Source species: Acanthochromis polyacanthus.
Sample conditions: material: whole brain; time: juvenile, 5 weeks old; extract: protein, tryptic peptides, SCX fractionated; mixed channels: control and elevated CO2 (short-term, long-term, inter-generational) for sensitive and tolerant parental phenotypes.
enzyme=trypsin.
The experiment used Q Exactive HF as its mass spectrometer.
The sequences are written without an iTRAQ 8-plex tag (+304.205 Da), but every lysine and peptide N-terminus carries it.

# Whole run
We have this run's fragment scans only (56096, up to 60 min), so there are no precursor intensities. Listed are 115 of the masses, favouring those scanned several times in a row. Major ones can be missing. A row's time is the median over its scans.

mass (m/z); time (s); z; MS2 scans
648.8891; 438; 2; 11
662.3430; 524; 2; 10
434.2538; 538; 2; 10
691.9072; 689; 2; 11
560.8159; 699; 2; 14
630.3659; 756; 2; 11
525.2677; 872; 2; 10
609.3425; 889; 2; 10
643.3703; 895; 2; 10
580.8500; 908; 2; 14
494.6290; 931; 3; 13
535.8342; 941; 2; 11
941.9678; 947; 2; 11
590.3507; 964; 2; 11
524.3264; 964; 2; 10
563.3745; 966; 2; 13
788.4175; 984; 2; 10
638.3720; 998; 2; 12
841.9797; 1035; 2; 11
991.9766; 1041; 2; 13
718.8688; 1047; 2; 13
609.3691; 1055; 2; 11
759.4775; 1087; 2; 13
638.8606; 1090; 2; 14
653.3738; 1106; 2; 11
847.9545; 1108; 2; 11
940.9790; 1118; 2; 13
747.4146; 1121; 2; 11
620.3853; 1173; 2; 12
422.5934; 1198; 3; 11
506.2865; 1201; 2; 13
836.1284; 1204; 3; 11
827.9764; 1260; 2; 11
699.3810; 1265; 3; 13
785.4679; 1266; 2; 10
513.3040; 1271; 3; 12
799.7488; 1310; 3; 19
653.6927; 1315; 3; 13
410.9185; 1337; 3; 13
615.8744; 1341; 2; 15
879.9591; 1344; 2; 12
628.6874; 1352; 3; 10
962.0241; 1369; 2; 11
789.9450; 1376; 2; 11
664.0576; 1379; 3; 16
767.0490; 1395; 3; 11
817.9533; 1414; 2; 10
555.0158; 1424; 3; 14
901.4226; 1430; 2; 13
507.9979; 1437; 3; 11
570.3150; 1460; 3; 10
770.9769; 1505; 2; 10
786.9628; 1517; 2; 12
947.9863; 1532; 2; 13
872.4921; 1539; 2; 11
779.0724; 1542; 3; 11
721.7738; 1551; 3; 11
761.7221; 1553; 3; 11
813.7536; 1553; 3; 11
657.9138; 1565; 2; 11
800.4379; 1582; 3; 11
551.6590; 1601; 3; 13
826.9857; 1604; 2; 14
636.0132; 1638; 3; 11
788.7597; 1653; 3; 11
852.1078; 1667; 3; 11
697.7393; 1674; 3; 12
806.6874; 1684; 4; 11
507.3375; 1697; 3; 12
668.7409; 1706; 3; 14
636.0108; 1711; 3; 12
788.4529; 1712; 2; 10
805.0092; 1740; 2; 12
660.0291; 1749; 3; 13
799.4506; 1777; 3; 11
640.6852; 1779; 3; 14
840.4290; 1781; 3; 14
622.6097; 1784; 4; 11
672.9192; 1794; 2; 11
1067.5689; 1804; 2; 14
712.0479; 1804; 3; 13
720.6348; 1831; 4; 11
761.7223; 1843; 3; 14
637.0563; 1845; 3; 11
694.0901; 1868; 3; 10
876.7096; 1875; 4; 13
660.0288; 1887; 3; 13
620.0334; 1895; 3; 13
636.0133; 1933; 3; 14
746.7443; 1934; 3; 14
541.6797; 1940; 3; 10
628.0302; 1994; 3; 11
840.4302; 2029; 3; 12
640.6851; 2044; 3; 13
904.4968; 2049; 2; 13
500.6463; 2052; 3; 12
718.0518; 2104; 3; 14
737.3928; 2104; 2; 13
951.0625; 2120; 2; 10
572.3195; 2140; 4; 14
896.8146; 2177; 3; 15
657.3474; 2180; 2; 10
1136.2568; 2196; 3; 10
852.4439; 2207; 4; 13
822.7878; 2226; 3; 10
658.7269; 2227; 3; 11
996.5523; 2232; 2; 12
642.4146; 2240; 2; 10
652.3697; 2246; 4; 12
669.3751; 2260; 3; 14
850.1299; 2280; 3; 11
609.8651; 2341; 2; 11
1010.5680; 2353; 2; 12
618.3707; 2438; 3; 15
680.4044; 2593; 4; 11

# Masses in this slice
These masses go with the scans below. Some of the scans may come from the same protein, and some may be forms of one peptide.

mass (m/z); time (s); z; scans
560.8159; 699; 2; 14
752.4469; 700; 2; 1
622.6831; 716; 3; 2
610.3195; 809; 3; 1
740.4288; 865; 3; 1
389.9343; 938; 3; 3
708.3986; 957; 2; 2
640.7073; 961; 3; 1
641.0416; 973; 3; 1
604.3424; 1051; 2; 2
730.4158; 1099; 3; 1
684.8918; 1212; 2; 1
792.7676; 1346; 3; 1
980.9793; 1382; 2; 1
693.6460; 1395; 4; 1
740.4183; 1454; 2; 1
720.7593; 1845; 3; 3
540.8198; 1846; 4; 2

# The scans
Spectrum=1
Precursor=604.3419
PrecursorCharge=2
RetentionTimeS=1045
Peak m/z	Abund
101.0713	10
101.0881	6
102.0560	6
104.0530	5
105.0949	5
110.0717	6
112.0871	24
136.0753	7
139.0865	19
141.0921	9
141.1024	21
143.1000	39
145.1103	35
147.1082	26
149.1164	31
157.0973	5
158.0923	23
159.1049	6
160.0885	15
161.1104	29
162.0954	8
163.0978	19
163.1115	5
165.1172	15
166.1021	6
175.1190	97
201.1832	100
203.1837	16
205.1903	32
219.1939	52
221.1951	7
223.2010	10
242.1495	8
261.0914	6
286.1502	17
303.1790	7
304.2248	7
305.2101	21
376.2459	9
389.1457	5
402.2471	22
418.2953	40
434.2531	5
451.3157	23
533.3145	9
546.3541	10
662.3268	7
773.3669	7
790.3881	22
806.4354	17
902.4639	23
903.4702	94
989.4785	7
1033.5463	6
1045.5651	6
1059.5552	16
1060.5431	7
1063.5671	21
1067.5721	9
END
Putative peptide: LQMEVQR
Conf.: strong, 95%
Annotation: immonium Q 101.0713; immonium E 102.0560; immonium M 104.0530; immonium R-NH3 112.0871; y1-NH3 158.0923; y1 175.1190; y2-NH3 286.1502; y2 303.1790; tag ion 305.2101; QME internal 389.1457; y3 402.2471; b1 418.2953; b2 546.3541; y5 662.3268; y6-NH3 773.3669; y6 790.3881; b4 806.4354

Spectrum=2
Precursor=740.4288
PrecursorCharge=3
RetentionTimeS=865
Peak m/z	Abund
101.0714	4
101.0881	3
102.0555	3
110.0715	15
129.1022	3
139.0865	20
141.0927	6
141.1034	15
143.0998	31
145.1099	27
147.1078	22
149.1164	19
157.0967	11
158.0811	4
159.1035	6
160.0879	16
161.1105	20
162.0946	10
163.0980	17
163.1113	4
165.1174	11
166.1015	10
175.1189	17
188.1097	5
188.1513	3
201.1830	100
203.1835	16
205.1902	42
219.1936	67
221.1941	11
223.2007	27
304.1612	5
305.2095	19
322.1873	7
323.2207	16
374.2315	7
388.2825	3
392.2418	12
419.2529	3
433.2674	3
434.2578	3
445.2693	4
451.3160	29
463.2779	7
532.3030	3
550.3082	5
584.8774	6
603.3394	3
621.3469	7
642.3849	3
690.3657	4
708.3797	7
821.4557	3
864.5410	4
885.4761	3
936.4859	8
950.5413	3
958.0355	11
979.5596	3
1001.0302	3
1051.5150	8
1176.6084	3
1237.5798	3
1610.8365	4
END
Putative peptide: SASASLDDGEVKK
Conf.: strong, 90%
Annotation: immonium E 102.0555; tag ion 305.2095; b1 392.2418; b2-H2O 445.2693; y1 451.3160; b2 463.2779; b3-H2O 532.3030; b3 550.3082; y5++ 584.8774; b4-H2O 603.3394; b4 621.3469; y6++ 642.3849; b5-H2O 690.3657; b5 708.3797; b6 821.4557; b7 936.4859; b8 1051.5150; b10 1237.5798

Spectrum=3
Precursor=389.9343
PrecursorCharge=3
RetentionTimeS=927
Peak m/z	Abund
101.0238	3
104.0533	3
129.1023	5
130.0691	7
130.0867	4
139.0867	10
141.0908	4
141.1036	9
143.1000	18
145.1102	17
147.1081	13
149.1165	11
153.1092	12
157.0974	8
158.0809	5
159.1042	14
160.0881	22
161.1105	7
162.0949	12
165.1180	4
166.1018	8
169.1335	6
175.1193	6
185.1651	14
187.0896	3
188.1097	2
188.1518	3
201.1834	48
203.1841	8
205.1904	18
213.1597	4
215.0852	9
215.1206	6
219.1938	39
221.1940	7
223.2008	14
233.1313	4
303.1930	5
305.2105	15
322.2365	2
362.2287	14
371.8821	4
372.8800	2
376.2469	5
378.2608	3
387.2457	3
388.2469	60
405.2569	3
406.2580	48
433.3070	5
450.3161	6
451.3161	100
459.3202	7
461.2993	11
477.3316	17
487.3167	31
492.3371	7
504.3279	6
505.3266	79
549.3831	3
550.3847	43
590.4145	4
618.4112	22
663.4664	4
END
Putative peptide: no reliable match

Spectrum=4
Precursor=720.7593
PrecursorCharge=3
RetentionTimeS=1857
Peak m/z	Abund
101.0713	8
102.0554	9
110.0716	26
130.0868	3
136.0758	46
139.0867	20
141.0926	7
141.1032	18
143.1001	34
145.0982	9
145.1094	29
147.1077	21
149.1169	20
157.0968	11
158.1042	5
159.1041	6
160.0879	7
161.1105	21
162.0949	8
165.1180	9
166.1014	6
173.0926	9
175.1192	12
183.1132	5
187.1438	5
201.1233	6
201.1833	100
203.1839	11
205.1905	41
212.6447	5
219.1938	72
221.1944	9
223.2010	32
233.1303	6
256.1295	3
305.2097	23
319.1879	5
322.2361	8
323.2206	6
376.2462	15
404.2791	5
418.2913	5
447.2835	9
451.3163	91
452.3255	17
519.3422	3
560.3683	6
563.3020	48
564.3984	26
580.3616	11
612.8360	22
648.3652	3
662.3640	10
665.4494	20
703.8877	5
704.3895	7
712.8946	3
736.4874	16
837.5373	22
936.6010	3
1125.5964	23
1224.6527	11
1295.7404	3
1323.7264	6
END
Putative peptide: FRGPFTDVVTATLK
Conf.: very strong, 99%
Annotation: tag ion 305.2097; y1 451.3163; b7++ 563.3020; y2 564.3984; b8++ 612.8360; b9++ 662.3640; y3 665.4494; b10-H2O++ 703.8877; b10-NH3++ 704.3895; b10++ 712.8946; y4 736.4874; y5 837.5373; y6 936.6010; b7 1125.5964; b8 1224.6527; a9 1295.7404; b9 1323.7264

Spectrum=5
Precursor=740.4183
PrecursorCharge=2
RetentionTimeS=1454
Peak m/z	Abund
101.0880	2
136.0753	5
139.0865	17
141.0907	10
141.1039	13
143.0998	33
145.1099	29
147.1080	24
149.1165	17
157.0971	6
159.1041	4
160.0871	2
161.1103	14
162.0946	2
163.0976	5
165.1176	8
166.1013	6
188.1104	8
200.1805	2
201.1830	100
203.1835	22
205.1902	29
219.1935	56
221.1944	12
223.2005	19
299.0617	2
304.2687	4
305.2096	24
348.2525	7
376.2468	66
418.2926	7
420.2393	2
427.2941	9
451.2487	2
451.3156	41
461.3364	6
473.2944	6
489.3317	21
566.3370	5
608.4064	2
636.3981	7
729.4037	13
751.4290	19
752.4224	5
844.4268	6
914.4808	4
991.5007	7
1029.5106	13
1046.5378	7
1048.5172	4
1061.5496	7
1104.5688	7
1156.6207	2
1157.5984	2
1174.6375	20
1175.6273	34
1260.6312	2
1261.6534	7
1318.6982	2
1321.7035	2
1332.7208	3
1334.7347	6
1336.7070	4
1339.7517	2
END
Putative peptide: ALFDYDK
Conf.: very strong, 99%
Annotation: immonium Y 136.0753; tag ion 305.2096; a1 348.2525; b1 376.2468; y1 451.3156; a2 461.3364; b2 489.3317; y2 566.3370; a3 608.4064; b3 636.3981; y3 729.4037; b4 751.4290; y4 844.4268; b5 914.4808; y5 991.5007; b6 1029.5106; y6 1104.5688

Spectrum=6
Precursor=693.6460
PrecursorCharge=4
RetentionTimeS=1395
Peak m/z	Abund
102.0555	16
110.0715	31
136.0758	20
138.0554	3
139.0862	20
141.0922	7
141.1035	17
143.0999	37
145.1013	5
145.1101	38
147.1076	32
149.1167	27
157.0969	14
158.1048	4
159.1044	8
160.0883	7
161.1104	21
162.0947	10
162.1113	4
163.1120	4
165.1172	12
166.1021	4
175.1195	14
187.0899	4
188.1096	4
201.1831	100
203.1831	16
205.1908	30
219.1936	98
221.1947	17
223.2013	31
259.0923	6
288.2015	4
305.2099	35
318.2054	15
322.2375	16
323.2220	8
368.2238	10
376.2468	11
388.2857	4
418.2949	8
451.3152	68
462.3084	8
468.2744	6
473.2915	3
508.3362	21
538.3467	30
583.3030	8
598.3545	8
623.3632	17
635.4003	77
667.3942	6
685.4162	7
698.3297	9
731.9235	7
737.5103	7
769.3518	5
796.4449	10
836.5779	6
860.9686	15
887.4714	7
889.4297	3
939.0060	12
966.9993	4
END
Putative peptide: KVSPQNEAEEVGFIPSK
Conf.: very strong, 99%
Annotation: immonium E 102.0555; tag ion 305.2099; y3++ 318.2054; y1 451.3152; b3++ 462.3084; y6-NH3++ 468.2744; y2 538.3467; y3 635.4003; b8++ 731.9235; b1 737.5103; b9++ 796.4449; b2 836.5779; b10++ 860.9686; b12++ 939.0060

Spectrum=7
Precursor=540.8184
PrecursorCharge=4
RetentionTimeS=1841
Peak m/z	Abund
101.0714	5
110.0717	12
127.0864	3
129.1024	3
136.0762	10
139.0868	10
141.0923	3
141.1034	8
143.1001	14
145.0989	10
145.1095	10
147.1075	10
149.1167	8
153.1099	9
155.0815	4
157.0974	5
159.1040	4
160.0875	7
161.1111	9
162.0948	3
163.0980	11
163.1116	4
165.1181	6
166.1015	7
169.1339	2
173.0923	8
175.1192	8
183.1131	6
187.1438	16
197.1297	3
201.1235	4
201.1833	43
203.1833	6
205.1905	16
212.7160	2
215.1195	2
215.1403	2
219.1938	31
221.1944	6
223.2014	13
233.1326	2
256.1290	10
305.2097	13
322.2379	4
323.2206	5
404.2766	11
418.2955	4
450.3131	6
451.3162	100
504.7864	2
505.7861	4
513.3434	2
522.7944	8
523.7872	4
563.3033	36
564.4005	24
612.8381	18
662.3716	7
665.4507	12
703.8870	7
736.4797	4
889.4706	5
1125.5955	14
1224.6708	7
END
The same neutral mass as scan 4, in a different charge state and at about the same time. Recurring here: scan 4's b7++, b8, b8++, b9++, y1, y2, y3 and y4.
Putative peptide: FRGPFTDVVTATLK
Conf.: very strong, 99%
Annotation: tag ion 305.2097; y1 451.3162; b6++ 505.7861; b7++ 563.3033; y2 564.4005; b8++ 612.8381; b9++ 662.3716; y3 665.4507; b10-H2O++ 703.8870; y4 736.4797; b7 1125.5955; b8 1224.6708

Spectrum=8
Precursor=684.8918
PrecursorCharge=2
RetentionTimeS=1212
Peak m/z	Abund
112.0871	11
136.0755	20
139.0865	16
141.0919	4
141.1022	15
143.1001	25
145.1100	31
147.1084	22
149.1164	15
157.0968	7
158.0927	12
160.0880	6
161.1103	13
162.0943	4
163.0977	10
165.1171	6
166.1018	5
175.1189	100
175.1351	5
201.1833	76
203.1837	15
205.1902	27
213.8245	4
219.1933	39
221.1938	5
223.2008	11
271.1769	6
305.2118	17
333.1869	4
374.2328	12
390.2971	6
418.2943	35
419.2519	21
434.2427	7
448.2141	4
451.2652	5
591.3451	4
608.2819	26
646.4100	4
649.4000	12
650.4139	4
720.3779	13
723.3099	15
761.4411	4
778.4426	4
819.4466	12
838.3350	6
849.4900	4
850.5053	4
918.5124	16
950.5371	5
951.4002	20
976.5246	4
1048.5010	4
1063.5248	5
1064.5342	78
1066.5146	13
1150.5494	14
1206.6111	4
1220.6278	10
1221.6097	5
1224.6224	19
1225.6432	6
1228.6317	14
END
Putative peptide: NTAEVVYLR
Conf.: very strong, 99%
Annotation: immonium R-NH3 112.0871; immonium Y 136.0755; y1-NH3 158.0927; y1 175.1189; y2-NH3 271.1769; tag ion 305.2118; b1 419.2519; y3-NH3 434.2427; y3 451.2652; b3 591.3451; y5 649.4000; b4 720.3779; y6 778.4426; b5 819.4466; y7 849.4900; b6 918.5124; y8 950.5371

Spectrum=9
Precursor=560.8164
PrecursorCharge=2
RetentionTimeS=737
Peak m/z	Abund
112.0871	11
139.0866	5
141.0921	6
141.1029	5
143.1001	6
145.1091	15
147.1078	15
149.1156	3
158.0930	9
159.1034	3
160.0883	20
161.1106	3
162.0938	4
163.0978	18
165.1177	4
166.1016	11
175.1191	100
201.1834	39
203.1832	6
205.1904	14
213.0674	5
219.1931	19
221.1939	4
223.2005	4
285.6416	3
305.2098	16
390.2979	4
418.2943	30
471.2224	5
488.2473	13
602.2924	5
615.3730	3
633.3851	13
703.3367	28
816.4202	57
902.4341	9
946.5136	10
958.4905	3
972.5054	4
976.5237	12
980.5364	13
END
Putative peptide: LTNPTDR
Conf.: strong, 95%
Annotation: immonium R-NH3 112.0871; y1-NH3 158.0930; y1 175.1191; tag ion 305.2098; a1 390.2979; b1 418.2943; y4-NH3 471.2224; y4 488.2473; y5 602.2924; b3-H2O 615.3730; b3 633.3851; y6 703.3367; b6 946.5136

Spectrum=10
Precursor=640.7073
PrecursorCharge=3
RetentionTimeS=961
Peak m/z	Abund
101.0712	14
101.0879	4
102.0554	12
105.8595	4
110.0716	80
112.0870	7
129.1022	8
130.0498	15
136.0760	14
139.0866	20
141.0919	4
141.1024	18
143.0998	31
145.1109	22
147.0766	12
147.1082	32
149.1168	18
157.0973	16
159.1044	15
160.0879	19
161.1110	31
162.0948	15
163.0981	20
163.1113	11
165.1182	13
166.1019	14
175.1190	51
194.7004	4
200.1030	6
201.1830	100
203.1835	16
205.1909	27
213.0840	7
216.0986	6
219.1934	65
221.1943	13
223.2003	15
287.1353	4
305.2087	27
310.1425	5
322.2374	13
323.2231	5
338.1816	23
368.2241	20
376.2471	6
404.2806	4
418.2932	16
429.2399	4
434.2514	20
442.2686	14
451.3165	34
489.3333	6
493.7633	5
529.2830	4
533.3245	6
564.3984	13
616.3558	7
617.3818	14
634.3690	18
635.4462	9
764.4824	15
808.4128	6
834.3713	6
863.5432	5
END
Putative peptide: EVTHSQAVEALK
Conf.: very strong, 99%
Annotation: immonium Q 101.0712; immonium E 102.0554; immonium H 110.0716; b1 434.2514; y1 451.3165; b6++ 493.7633; b7++ 529.2830; b2 533.3245; y2 564.3984; b3-H2O 616.3558; b3 634.3690; y3 635.4462; y4 764.4824; y5 863.5432

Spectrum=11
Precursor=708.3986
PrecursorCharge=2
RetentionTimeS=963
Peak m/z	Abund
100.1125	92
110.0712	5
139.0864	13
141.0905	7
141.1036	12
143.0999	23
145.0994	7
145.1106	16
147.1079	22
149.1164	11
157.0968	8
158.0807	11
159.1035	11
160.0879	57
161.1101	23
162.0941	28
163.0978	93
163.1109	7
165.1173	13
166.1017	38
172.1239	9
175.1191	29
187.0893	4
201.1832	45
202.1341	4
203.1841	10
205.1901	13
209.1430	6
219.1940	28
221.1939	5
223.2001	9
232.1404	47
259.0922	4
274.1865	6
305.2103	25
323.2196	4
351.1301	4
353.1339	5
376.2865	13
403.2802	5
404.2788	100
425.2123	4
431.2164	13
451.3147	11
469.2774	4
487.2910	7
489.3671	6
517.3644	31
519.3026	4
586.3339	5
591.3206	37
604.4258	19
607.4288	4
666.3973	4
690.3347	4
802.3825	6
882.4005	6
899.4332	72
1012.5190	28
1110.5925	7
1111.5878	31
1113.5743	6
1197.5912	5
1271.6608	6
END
Putative peptide: VIPGGAAAQDGR
Conf.: strong, 90%
Annotation: y1 175.1191; y2 232.1404; tag ion 305.2103; a1 376.2865; b1 404.2788; PGGAAA internal 425.2123; a2 489.3671; b2 517.3644; y9 802.3825; y10-NH3 882.4005; y10 899.4332; y11 1012.5190

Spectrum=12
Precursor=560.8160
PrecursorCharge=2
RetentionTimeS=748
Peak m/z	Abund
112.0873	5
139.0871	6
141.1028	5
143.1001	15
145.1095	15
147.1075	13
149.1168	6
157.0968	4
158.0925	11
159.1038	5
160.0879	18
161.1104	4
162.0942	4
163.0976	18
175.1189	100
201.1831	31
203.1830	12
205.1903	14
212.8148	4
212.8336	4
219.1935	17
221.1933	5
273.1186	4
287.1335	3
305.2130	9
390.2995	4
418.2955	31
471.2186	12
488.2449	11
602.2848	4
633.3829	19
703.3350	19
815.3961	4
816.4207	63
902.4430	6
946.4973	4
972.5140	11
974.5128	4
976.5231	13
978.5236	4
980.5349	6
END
The same precursor as scan 9 and at about the same time. Shared peaks include that scan's b1, b3, b6, y1, y4, y5 and y6.
Putative peptide: LTNPTDR
Conf.: strong, 95%
Annotation: immonium R-NH3 112.0873; y1-NH3 158.0925; y1 175.1189; y2-NH3 273.1186; tag ion 305.2130; a1 390.2995; b1 418.2955; y4-NH3 471.2186; y4 488.2449; y5 602.2848; b3 633.3829; y6 703.3350; b6 946.4973

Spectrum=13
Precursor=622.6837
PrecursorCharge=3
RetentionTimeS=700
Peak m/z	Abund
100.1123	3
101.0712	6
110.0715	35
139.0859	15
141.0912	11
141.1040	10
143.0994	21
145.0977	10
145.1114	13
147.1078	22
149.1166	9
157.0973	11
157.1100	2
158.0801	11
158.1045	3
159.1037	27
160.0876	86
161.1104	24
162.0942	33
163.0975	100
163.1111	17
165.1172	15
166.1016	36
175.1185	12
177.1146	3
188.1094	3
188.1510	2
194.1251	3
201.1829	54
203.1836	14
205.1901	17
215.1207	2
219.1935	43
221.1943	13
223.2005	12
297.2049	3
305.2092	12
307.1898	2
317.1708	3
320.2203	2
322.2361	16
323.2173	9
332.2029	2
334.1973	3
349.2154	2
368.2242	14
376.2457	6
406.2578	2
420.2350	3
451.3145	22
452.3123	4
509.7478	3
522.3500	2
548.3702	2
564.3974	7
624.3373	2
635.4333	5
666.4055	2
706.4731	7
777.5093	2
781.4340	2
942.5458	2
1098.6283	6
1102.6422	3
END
Putative peptide: M(+15.99)ATHEQAAAALK
Conf.: strong, 90%
Annotation: immonium Q 101.0712; immonium H 110.0715; tag ion 305.2092; y1 451.3145; b6++ 509.7478; y2 564.3974; b3 624.3373; y3 635.4333; y4 706.4731; y5 777.5093

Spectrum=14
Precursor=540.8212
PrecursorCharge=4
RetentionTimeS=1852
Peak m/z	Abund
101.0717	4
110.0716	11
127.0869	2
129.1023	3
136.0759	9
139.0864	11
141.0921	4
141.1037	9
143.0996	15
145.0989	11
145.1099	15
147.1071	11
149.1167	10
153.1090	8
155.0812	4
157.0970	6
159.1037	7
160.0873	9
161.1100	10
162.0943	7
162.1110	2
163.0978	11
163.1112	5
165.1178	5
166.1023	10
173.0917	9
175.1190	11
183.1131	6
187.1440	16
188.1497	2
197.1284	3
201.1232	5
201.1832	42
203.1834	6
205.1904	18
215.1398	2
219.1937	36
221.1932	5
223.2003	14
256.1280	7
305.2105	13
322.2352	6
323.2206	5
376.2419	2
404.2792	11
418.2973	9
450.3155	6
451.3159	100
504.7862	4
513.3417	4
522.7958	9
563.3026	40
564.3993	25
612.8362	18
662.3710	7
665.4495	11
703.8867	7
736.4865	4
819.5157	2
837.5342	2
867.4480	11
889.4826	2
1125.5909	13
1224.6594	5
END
The same neutral mass as scan 4, at another charge and at about the same time. Shared peaks include that scan's b8, b8++, b9++, y1, y2, y3, y4 and y5.
Putative peptide: FRGPFTDVVTATLK
Conf.: very strong, 99%
Annotation: tag ion 305.2105; y1 451.3159; b7++ 563.3026; y2 564.3993; b8++ 612.8362; b9++ 662.3710; y3 665.4495; b10-H2O++ 703.8867; y4 736.4865; y5-H2O 819.5157; y5 837.5342; b7 1125.5909; b8 1224.6594

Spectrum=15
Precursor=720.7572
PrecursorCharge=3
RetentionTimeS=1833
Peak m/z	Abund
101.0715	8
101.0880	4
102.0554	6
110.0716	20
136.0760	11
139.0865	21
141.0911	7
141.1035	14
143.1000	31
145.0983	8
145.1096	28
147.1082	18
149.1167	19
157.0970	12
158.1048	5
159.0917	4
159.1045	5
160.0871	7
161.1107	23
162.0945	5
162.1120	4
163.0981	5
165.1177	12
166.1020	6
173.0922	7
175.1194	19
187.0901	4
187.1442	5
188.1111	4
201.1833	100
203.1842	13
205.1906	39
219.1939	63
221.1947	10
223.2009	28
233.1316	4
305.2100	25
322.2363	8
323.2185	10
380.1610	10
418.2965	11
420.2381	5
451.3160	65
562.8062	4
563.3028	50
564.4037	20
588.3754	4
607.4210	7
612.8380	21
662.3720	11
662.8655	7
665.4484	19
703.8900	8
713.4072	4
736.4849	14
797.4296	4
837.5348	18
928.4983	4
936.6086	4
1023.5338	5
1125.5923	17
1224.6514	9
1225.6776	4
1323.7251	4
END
The same neutral mass as scan 7, in a different charge state and at about the same time. Shared peaks include scan 7's b7++, b8, b8++, b9++, y1, y2, y3 and y4.
Putative peptide: FRGPFTDVVTATLK
Conf.: very strong, 99%
Annotation: tag ion 305.2100; y1 451.3160; b7++ 563.3028; y2 564.4037; b8++ 612.8380; b9++ 662.3720; y3 665.4484; b10-H2O++ 703.8900; y4 736.4849; y5 837.5348; y6 936.6086; b7 1125.5923; b8 1224.6514; b9 1323.7251

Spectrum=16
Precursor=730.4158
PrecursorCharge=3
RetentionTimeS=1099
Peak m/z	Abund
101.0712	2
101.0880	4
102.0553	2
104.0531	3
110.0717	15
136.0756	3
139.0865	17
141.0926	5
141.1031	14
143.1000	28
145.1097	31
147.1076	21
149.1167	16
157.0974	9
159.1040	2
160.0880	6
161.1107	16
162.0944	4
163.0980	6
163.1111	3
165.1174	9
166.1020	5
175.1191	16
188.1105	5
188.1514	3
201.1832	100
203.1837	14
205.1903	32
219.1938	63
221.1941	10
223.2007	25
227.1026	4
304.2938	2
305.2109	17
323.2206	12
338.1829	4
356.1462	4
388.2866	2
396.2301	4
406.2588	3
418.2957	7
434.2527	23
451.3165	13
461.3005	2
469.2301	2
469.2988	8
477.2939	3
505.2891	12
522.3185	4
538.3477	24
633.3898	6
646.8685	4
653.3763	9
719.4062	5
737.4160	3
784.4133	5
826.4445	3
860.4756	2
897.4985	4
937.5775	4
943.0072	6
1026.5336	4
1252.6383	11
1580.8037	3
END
Putative peptide: EAKPEELMDSK
Conf.: very strong, 99%
Annotation: immonium E 102.0553; immonium M 104.0531; tag ion 305.2109; a1 406.2588; b1 434.2527; y1 451.3165; b3++ 469.2988; a2 477.2939; b2 505.2891; y2 538.3477; b6++ 646.8685; y3 653.3763; y4 784.4133; b9++ 826.4445; y5 897.4985; b3 937.5775; y6 1026.5336; y8 1252.6383

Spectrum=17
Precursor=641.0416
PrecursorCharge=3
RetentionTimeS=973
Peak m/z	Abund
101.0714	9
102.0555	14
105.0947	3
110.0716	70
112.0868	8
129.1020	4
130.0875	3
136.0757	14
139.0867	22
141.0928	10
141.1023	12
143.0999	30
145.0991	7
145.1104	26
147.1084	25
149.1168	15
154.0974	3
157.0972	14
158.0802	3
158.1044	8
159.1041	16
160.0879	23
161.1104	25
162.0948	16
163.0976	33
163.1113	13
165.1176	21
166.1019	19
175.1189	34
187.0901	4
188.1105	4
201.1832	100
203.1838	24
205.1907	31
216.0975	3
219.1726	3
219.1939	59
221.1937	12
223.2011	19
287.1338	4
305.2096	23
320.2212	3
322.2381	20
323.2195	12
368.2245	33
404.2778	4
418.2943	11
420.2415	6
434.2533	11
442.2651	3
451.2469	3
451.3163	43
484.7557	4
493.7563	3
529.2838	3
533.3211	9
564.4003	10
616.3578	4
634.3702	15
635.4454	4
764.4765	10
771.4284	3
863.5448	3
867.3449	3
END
Putative peptide: EVTHSQAVEALK isolated at M+1
Conf.: very strong, 99%
Annotation: immonium Q 101.0714; immonium E 102.0555; immonium H 110.0716; tag ion 305.2096; b1 434.2533; y1 451.3163; b6-H2O++ 484.7557; b6++ 493.7563; b7++ 529.2838; b2 533.3211; y2 564.4003; b3-H2O 616.3578; b3 634.3702; y3 635.4454; y4 764.4765; b4 771.4284; y5 863.5448

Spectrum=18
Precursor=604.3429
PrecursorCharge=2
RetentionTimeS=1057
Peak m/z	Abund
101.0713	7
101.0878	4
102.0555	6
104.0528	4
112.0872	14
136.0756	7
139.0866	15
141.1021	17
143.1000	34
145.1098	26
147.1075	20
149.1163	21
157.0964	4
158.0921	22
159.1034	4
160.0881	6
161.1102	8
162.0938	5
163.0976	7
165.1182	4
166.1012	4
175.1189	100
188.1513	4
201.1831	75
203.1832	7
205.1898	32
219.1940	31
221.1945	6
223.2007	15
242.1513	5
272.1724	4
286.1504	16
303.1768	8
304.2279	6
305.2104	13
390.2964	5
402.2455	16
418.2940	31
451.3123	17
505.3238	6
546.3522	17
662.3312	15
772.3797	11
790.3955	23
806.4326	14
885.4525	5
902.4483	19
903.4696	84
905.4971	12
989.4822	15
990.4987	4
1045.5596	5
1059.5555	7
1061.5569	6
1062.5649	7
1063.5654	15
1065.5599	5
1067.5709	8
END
The same precursor as scan 1 and at about the same time. Shared peaks include that scan's b1, b2, b4, y1, y2, y3, y5 and y6.
Putative peptide: LQMEVQR
Conf.: very strong, 98%
Annotation: immonium Q 101.0713; immonium E 102.0555; immonium M 104.0528; immonium R-NH3 112.0872; y1-NH3 158.0921; y1 175.1189; y2-NH3 286.1504; y2 303.1768; tag ion 305.2104; a1 390.2964; y3 402.2455; b1 418.2940; b2 546.3522; y5 662.3312; y6-H2O 772.3797; y6 790.3955; b4 806.4326; b5 905.4971

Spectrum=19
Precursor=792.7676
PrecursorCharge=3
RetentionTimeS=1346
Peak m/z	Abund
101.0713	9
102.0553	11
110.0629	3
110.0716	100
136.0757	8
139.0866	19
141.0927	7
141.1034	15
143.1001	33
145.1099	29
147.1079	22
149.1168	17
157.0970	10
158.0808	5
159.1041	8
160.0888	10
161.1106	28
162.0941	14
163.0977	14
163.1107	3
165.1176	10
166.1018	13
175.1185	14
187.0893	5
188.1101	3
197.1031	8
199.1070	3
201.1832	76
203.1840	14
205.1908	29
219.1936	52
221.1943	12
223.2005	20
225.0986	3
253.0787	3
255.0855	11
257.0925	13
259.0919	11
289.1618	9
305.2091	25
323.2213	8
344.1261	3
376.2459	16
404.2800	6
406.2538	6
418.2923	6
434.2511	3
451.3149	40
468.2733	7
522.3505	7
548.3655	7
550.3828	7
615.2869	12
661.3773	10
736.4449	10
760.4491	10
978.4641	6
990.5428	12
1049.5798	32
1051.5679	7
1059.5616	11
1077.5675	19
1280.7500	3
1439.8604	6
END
Putative peptide: AGIDVTESHLPTDGEVK
Conf.: very strong, 99%
Annotation: immonium E 102.0553; immonium H 110.0716; tag ion 305.2091; b1 376.2459; y1 451.3149; y2 550.3828; b4 661.3773; y4 736.4449; b5 760.4491; b7 990.5428; y7 1049.5798; b8-H2O 1059.5616; b8 1077.5675

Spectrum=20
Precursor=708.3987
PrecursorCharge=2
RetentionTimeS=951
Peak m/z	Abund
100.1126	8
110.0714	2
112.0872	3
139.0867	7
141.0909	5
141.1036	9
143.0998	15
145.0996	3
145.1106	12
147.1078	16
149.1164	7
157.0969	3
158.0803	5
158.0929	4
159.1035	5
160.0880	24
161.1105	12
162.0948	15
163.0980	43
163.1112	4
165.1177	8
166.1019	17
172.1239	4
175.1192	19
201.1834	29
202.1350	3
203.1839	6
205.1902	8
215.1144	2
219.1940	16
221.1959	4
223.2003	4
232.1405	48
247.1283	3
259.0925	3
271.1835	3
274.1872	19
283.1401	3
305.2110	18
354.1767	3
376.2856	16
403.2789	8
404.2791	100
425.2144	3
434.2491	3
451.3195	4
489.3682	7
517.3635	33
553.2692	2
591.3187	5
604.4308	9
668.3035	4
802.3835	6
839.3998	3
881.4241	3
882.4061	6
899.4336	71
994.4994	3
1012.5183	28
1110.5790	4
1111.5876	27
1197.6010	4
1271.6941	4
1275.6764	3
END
Same precursor as scan 11 and at about the same time. The peaks in common include scan 11's b1, b2, y1, y2, y9, y10 and y11.
Putative peptide: VIPGGAAAQDGR
Conf.: strong, 90%
Annotation: immonium R-NH3 112.0872; y1-NH3 158.0929; y1 175.1192; y2-NH3 215.1144; y2 232.1405; PGGA internal 283.1401; tag ion 305.2110; PGGAA internal 354.1767; a1 376.2856; b1 404.2791; PGGAAA internal 425.2144; a2 489.3682; b2 517.3635; y9 802.3835; y10-H2O 881.4241; y10-NH3 882.4061; y10 899.4336; y11-H2O 994.4994; y11 1012.5183

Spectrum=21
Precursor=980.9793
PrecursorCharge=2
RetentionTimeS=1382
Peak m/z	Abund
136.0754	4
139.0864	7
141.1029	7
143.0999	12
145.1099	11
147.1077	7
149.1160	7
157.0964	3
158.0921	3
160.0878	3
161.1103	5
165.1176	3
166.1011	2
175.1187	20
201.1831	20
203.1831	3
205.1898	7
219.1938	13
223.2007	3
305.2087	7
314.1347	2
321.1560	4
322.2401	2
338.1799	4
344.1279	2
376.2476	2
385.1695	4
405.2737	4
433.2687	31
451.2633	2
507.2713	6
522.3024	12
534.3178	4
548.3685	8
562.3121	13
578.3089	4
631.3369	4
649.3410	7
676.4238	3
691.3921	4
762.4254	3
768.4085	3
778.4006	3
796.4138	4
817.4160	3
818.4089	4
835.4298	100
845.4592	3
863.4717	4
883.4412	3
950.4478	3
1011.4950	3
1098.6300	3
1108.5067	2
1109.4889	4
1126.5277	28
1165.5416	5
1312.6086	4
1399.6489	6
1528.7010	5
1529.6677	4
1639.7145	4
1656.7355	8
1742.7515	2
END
Putative peptide: QESFSQDPSEALYR
Conf.: very strong, 99%
Annotation: immonium Y 136.0754; y1-NH3 158.0921; y1 175.1187; tag ion 305.2087; PSE internal 314.1347; y2-NH3 321.1560; y2 338.1799; PSEA internal 385.1695; a1 405.2737; b1 433.2687; y3 451.2633; y4 522.3024; a2 534.3178; b2 562.3121; b3-H2O 631.3369; b3 649.3410; b4-H2O 778.4006; b4 796.4138; y7-H2O 817.4160; y7-NH3 818.4089; y7 835.4298; b5 883.4412; y8 950.4478; b6 1011.4950; b7-H2O 1108.5067; b7-NH3 1109.4889; b7 1126.5277; y10 1165.5416; y11 1312.6086; y12 1399.6489; y13 1528.7010

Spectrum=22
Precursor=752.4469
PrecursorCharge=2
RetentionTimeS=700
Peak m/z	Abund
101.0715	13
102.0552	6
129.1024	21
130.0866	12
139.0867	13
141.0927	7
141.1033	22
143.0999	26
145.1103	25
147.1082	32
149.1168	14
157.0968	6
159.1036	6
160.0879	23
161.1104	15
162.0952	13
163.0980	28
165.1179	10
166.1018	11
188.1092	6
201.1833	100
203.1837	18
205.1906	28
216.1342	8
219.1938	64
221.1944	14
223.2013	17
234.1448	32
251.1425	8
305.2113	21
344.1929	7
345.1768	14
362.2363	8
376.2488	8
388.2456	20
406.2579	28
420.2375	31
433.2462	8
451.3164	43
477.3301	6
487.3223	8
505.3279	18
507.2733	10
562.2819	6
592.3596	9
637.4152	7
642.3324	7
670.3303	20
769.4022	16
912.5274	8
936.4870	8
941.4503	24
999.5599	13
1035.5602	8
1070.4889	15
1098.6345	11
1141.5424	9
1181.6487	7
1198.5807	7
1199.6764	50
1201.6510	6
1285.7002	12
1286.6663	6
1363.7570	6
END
Putative peptide: TVSSSTSVK
Conf.: very strong, 99%
Annotation: tag ion 305.2113; b1 406.2579; y1 451.3164; a2 477.3301; b2 505.3279; b3 592.3596; y3 637.4152; y6 912.5274; b7-H2O 936.4870; y7 999.5599; b8-H2O 1035.5602; y8 1098.6345

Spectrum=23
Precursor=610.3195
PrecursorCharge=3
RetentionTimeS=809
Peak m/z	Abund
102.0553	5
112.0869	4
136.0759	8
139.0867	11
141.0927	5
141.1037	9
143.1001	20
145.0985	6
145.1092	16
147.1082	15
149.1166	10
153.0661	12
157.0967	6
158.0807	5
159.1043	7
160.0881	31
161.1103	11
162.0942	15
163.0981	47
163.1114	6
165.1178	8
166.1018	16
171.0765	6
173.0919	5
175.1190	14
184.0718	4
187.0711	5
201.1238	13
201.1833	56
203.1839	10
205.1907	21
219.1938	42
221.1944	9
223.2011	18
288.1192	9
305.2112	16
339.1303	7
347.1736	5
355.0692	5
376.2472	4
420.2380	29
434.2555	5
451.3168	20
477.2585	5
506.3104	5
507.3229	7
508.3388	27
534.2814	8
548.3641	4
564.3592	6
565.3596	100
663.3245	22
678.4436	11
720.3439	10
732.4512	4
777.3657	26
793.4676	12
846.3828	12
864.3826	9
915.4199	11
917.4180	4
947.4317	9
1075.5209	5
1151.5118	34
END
Putative peptide: DGGEGGSTADIGGK
Conf.: very strong, 99%
Annotation: immonium E 102.0553; TAD internal 288.1192; tag ion 305.2112; b1 420.2380; y1 451.3168; b2 477.2585; y2 508.3388; b3 534.2814; y3 565.3596; b4 663.3245; y4 678.4436; b5 720.3439; b6 777.3657; y5 793.4676; b7-H2O 846.3828; b8-H2O 947.4317; b10 1151.5118

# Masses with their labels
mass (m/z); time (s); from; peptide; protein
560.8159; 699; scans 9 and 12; LTNPTDR; VAMP associated protein B and C (A0A3Q1FBT7)
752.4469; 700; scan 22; TVSSSTSVK; VAMP associated protein B and C (A0A3Q1FBT7)
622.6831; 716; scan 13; M(+15.99)ATHEQAAAALK; Discs, large homolog 4a (Drosophila) (A0A3Q1EKY1)
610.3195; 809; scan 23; DGGEGGSTADIGGK; Protein phosphatase 1E (A0A3Q1FR68)
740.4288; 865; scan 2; SASASLDDGEVKK; VAMP associated protein B and C (A0A3Q1FBT7)
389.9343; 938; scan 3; unknown; -
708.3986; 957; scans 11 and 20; VIPGGAAAQDGR; a variant or close relative of Discs, large homolog 4a (Drosophila) (A0A3Q1EKY1)
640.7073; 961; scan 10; EVTHSQAVEALK; Discs, large homolog 4a (Drosophila) (A0A3Q1EKY1)
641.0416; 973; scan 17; EVTHSQAVEALK isolated at M+1; Discs, large homolog 4a (Drosophila) (A0A3Q1EKY1)
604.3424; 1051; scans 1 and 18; LQMEVQR; VAMP associated protein B and C (A0A3Q1FBT7)
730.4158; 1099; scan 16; EAKPEELMDSK; VAMP associated protein B and C (A0A3Q1FBT7)
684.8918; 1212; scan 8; NTAEVVYLR; Discs, large homolog 4a (Drosophila) (A0A3Q1EKY1)
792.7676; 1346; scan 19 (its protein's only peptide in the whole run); AGIDVTESHLPTDGEVK; Uncharacterized LOC110951725 (A0A3Q1EJV1) (rests on one peptide)
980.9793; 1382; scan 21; QESFSQDPSEALYR; Protein phosphatase 1E (A0A3Q1FR68)
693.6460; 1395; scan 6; KVSPQNEAEEVGFIPSK; Discs, large homolog 4a (Drosophila) (A0A3Q1EKY1)
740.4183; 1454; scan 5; ALFDYDK; Discs, large homolog 4a (Drosophila) (A0A3Q1EKY1)
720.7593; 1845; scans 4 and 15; FRGPFTDVVTATLK; VAMP associated protein B and C (A0A3Q1FBT7)
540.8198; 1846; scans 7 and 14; FRGPFTDVVTATLK; VAMP associated protein B and C (A0A3Q1FBT7)

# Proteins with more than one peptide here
- Scans 1, 2, 4, 7, 9, 12, 14, 15, 16, 18 and 22: 6 peptides of VAMP associated protein B and C (A0A3Q1FBT7). These scans cover residues 18-38, 108-118, 140-148, 157-169 and 177-183 of its 246 residues.
- Scans 5, 6, 8, 10, 11, 13, 17 and 20: 6 peptides of Discs, large homolog 4a (Drosophila) (A0A3Q1EKY1) or of its close relatives.
- Scans 21 and 23: 2 peptides of Protein phosphatase 1E (A0A3Q1FR68). These scans cover residues 203-216 and 449-462 of its 621 residues.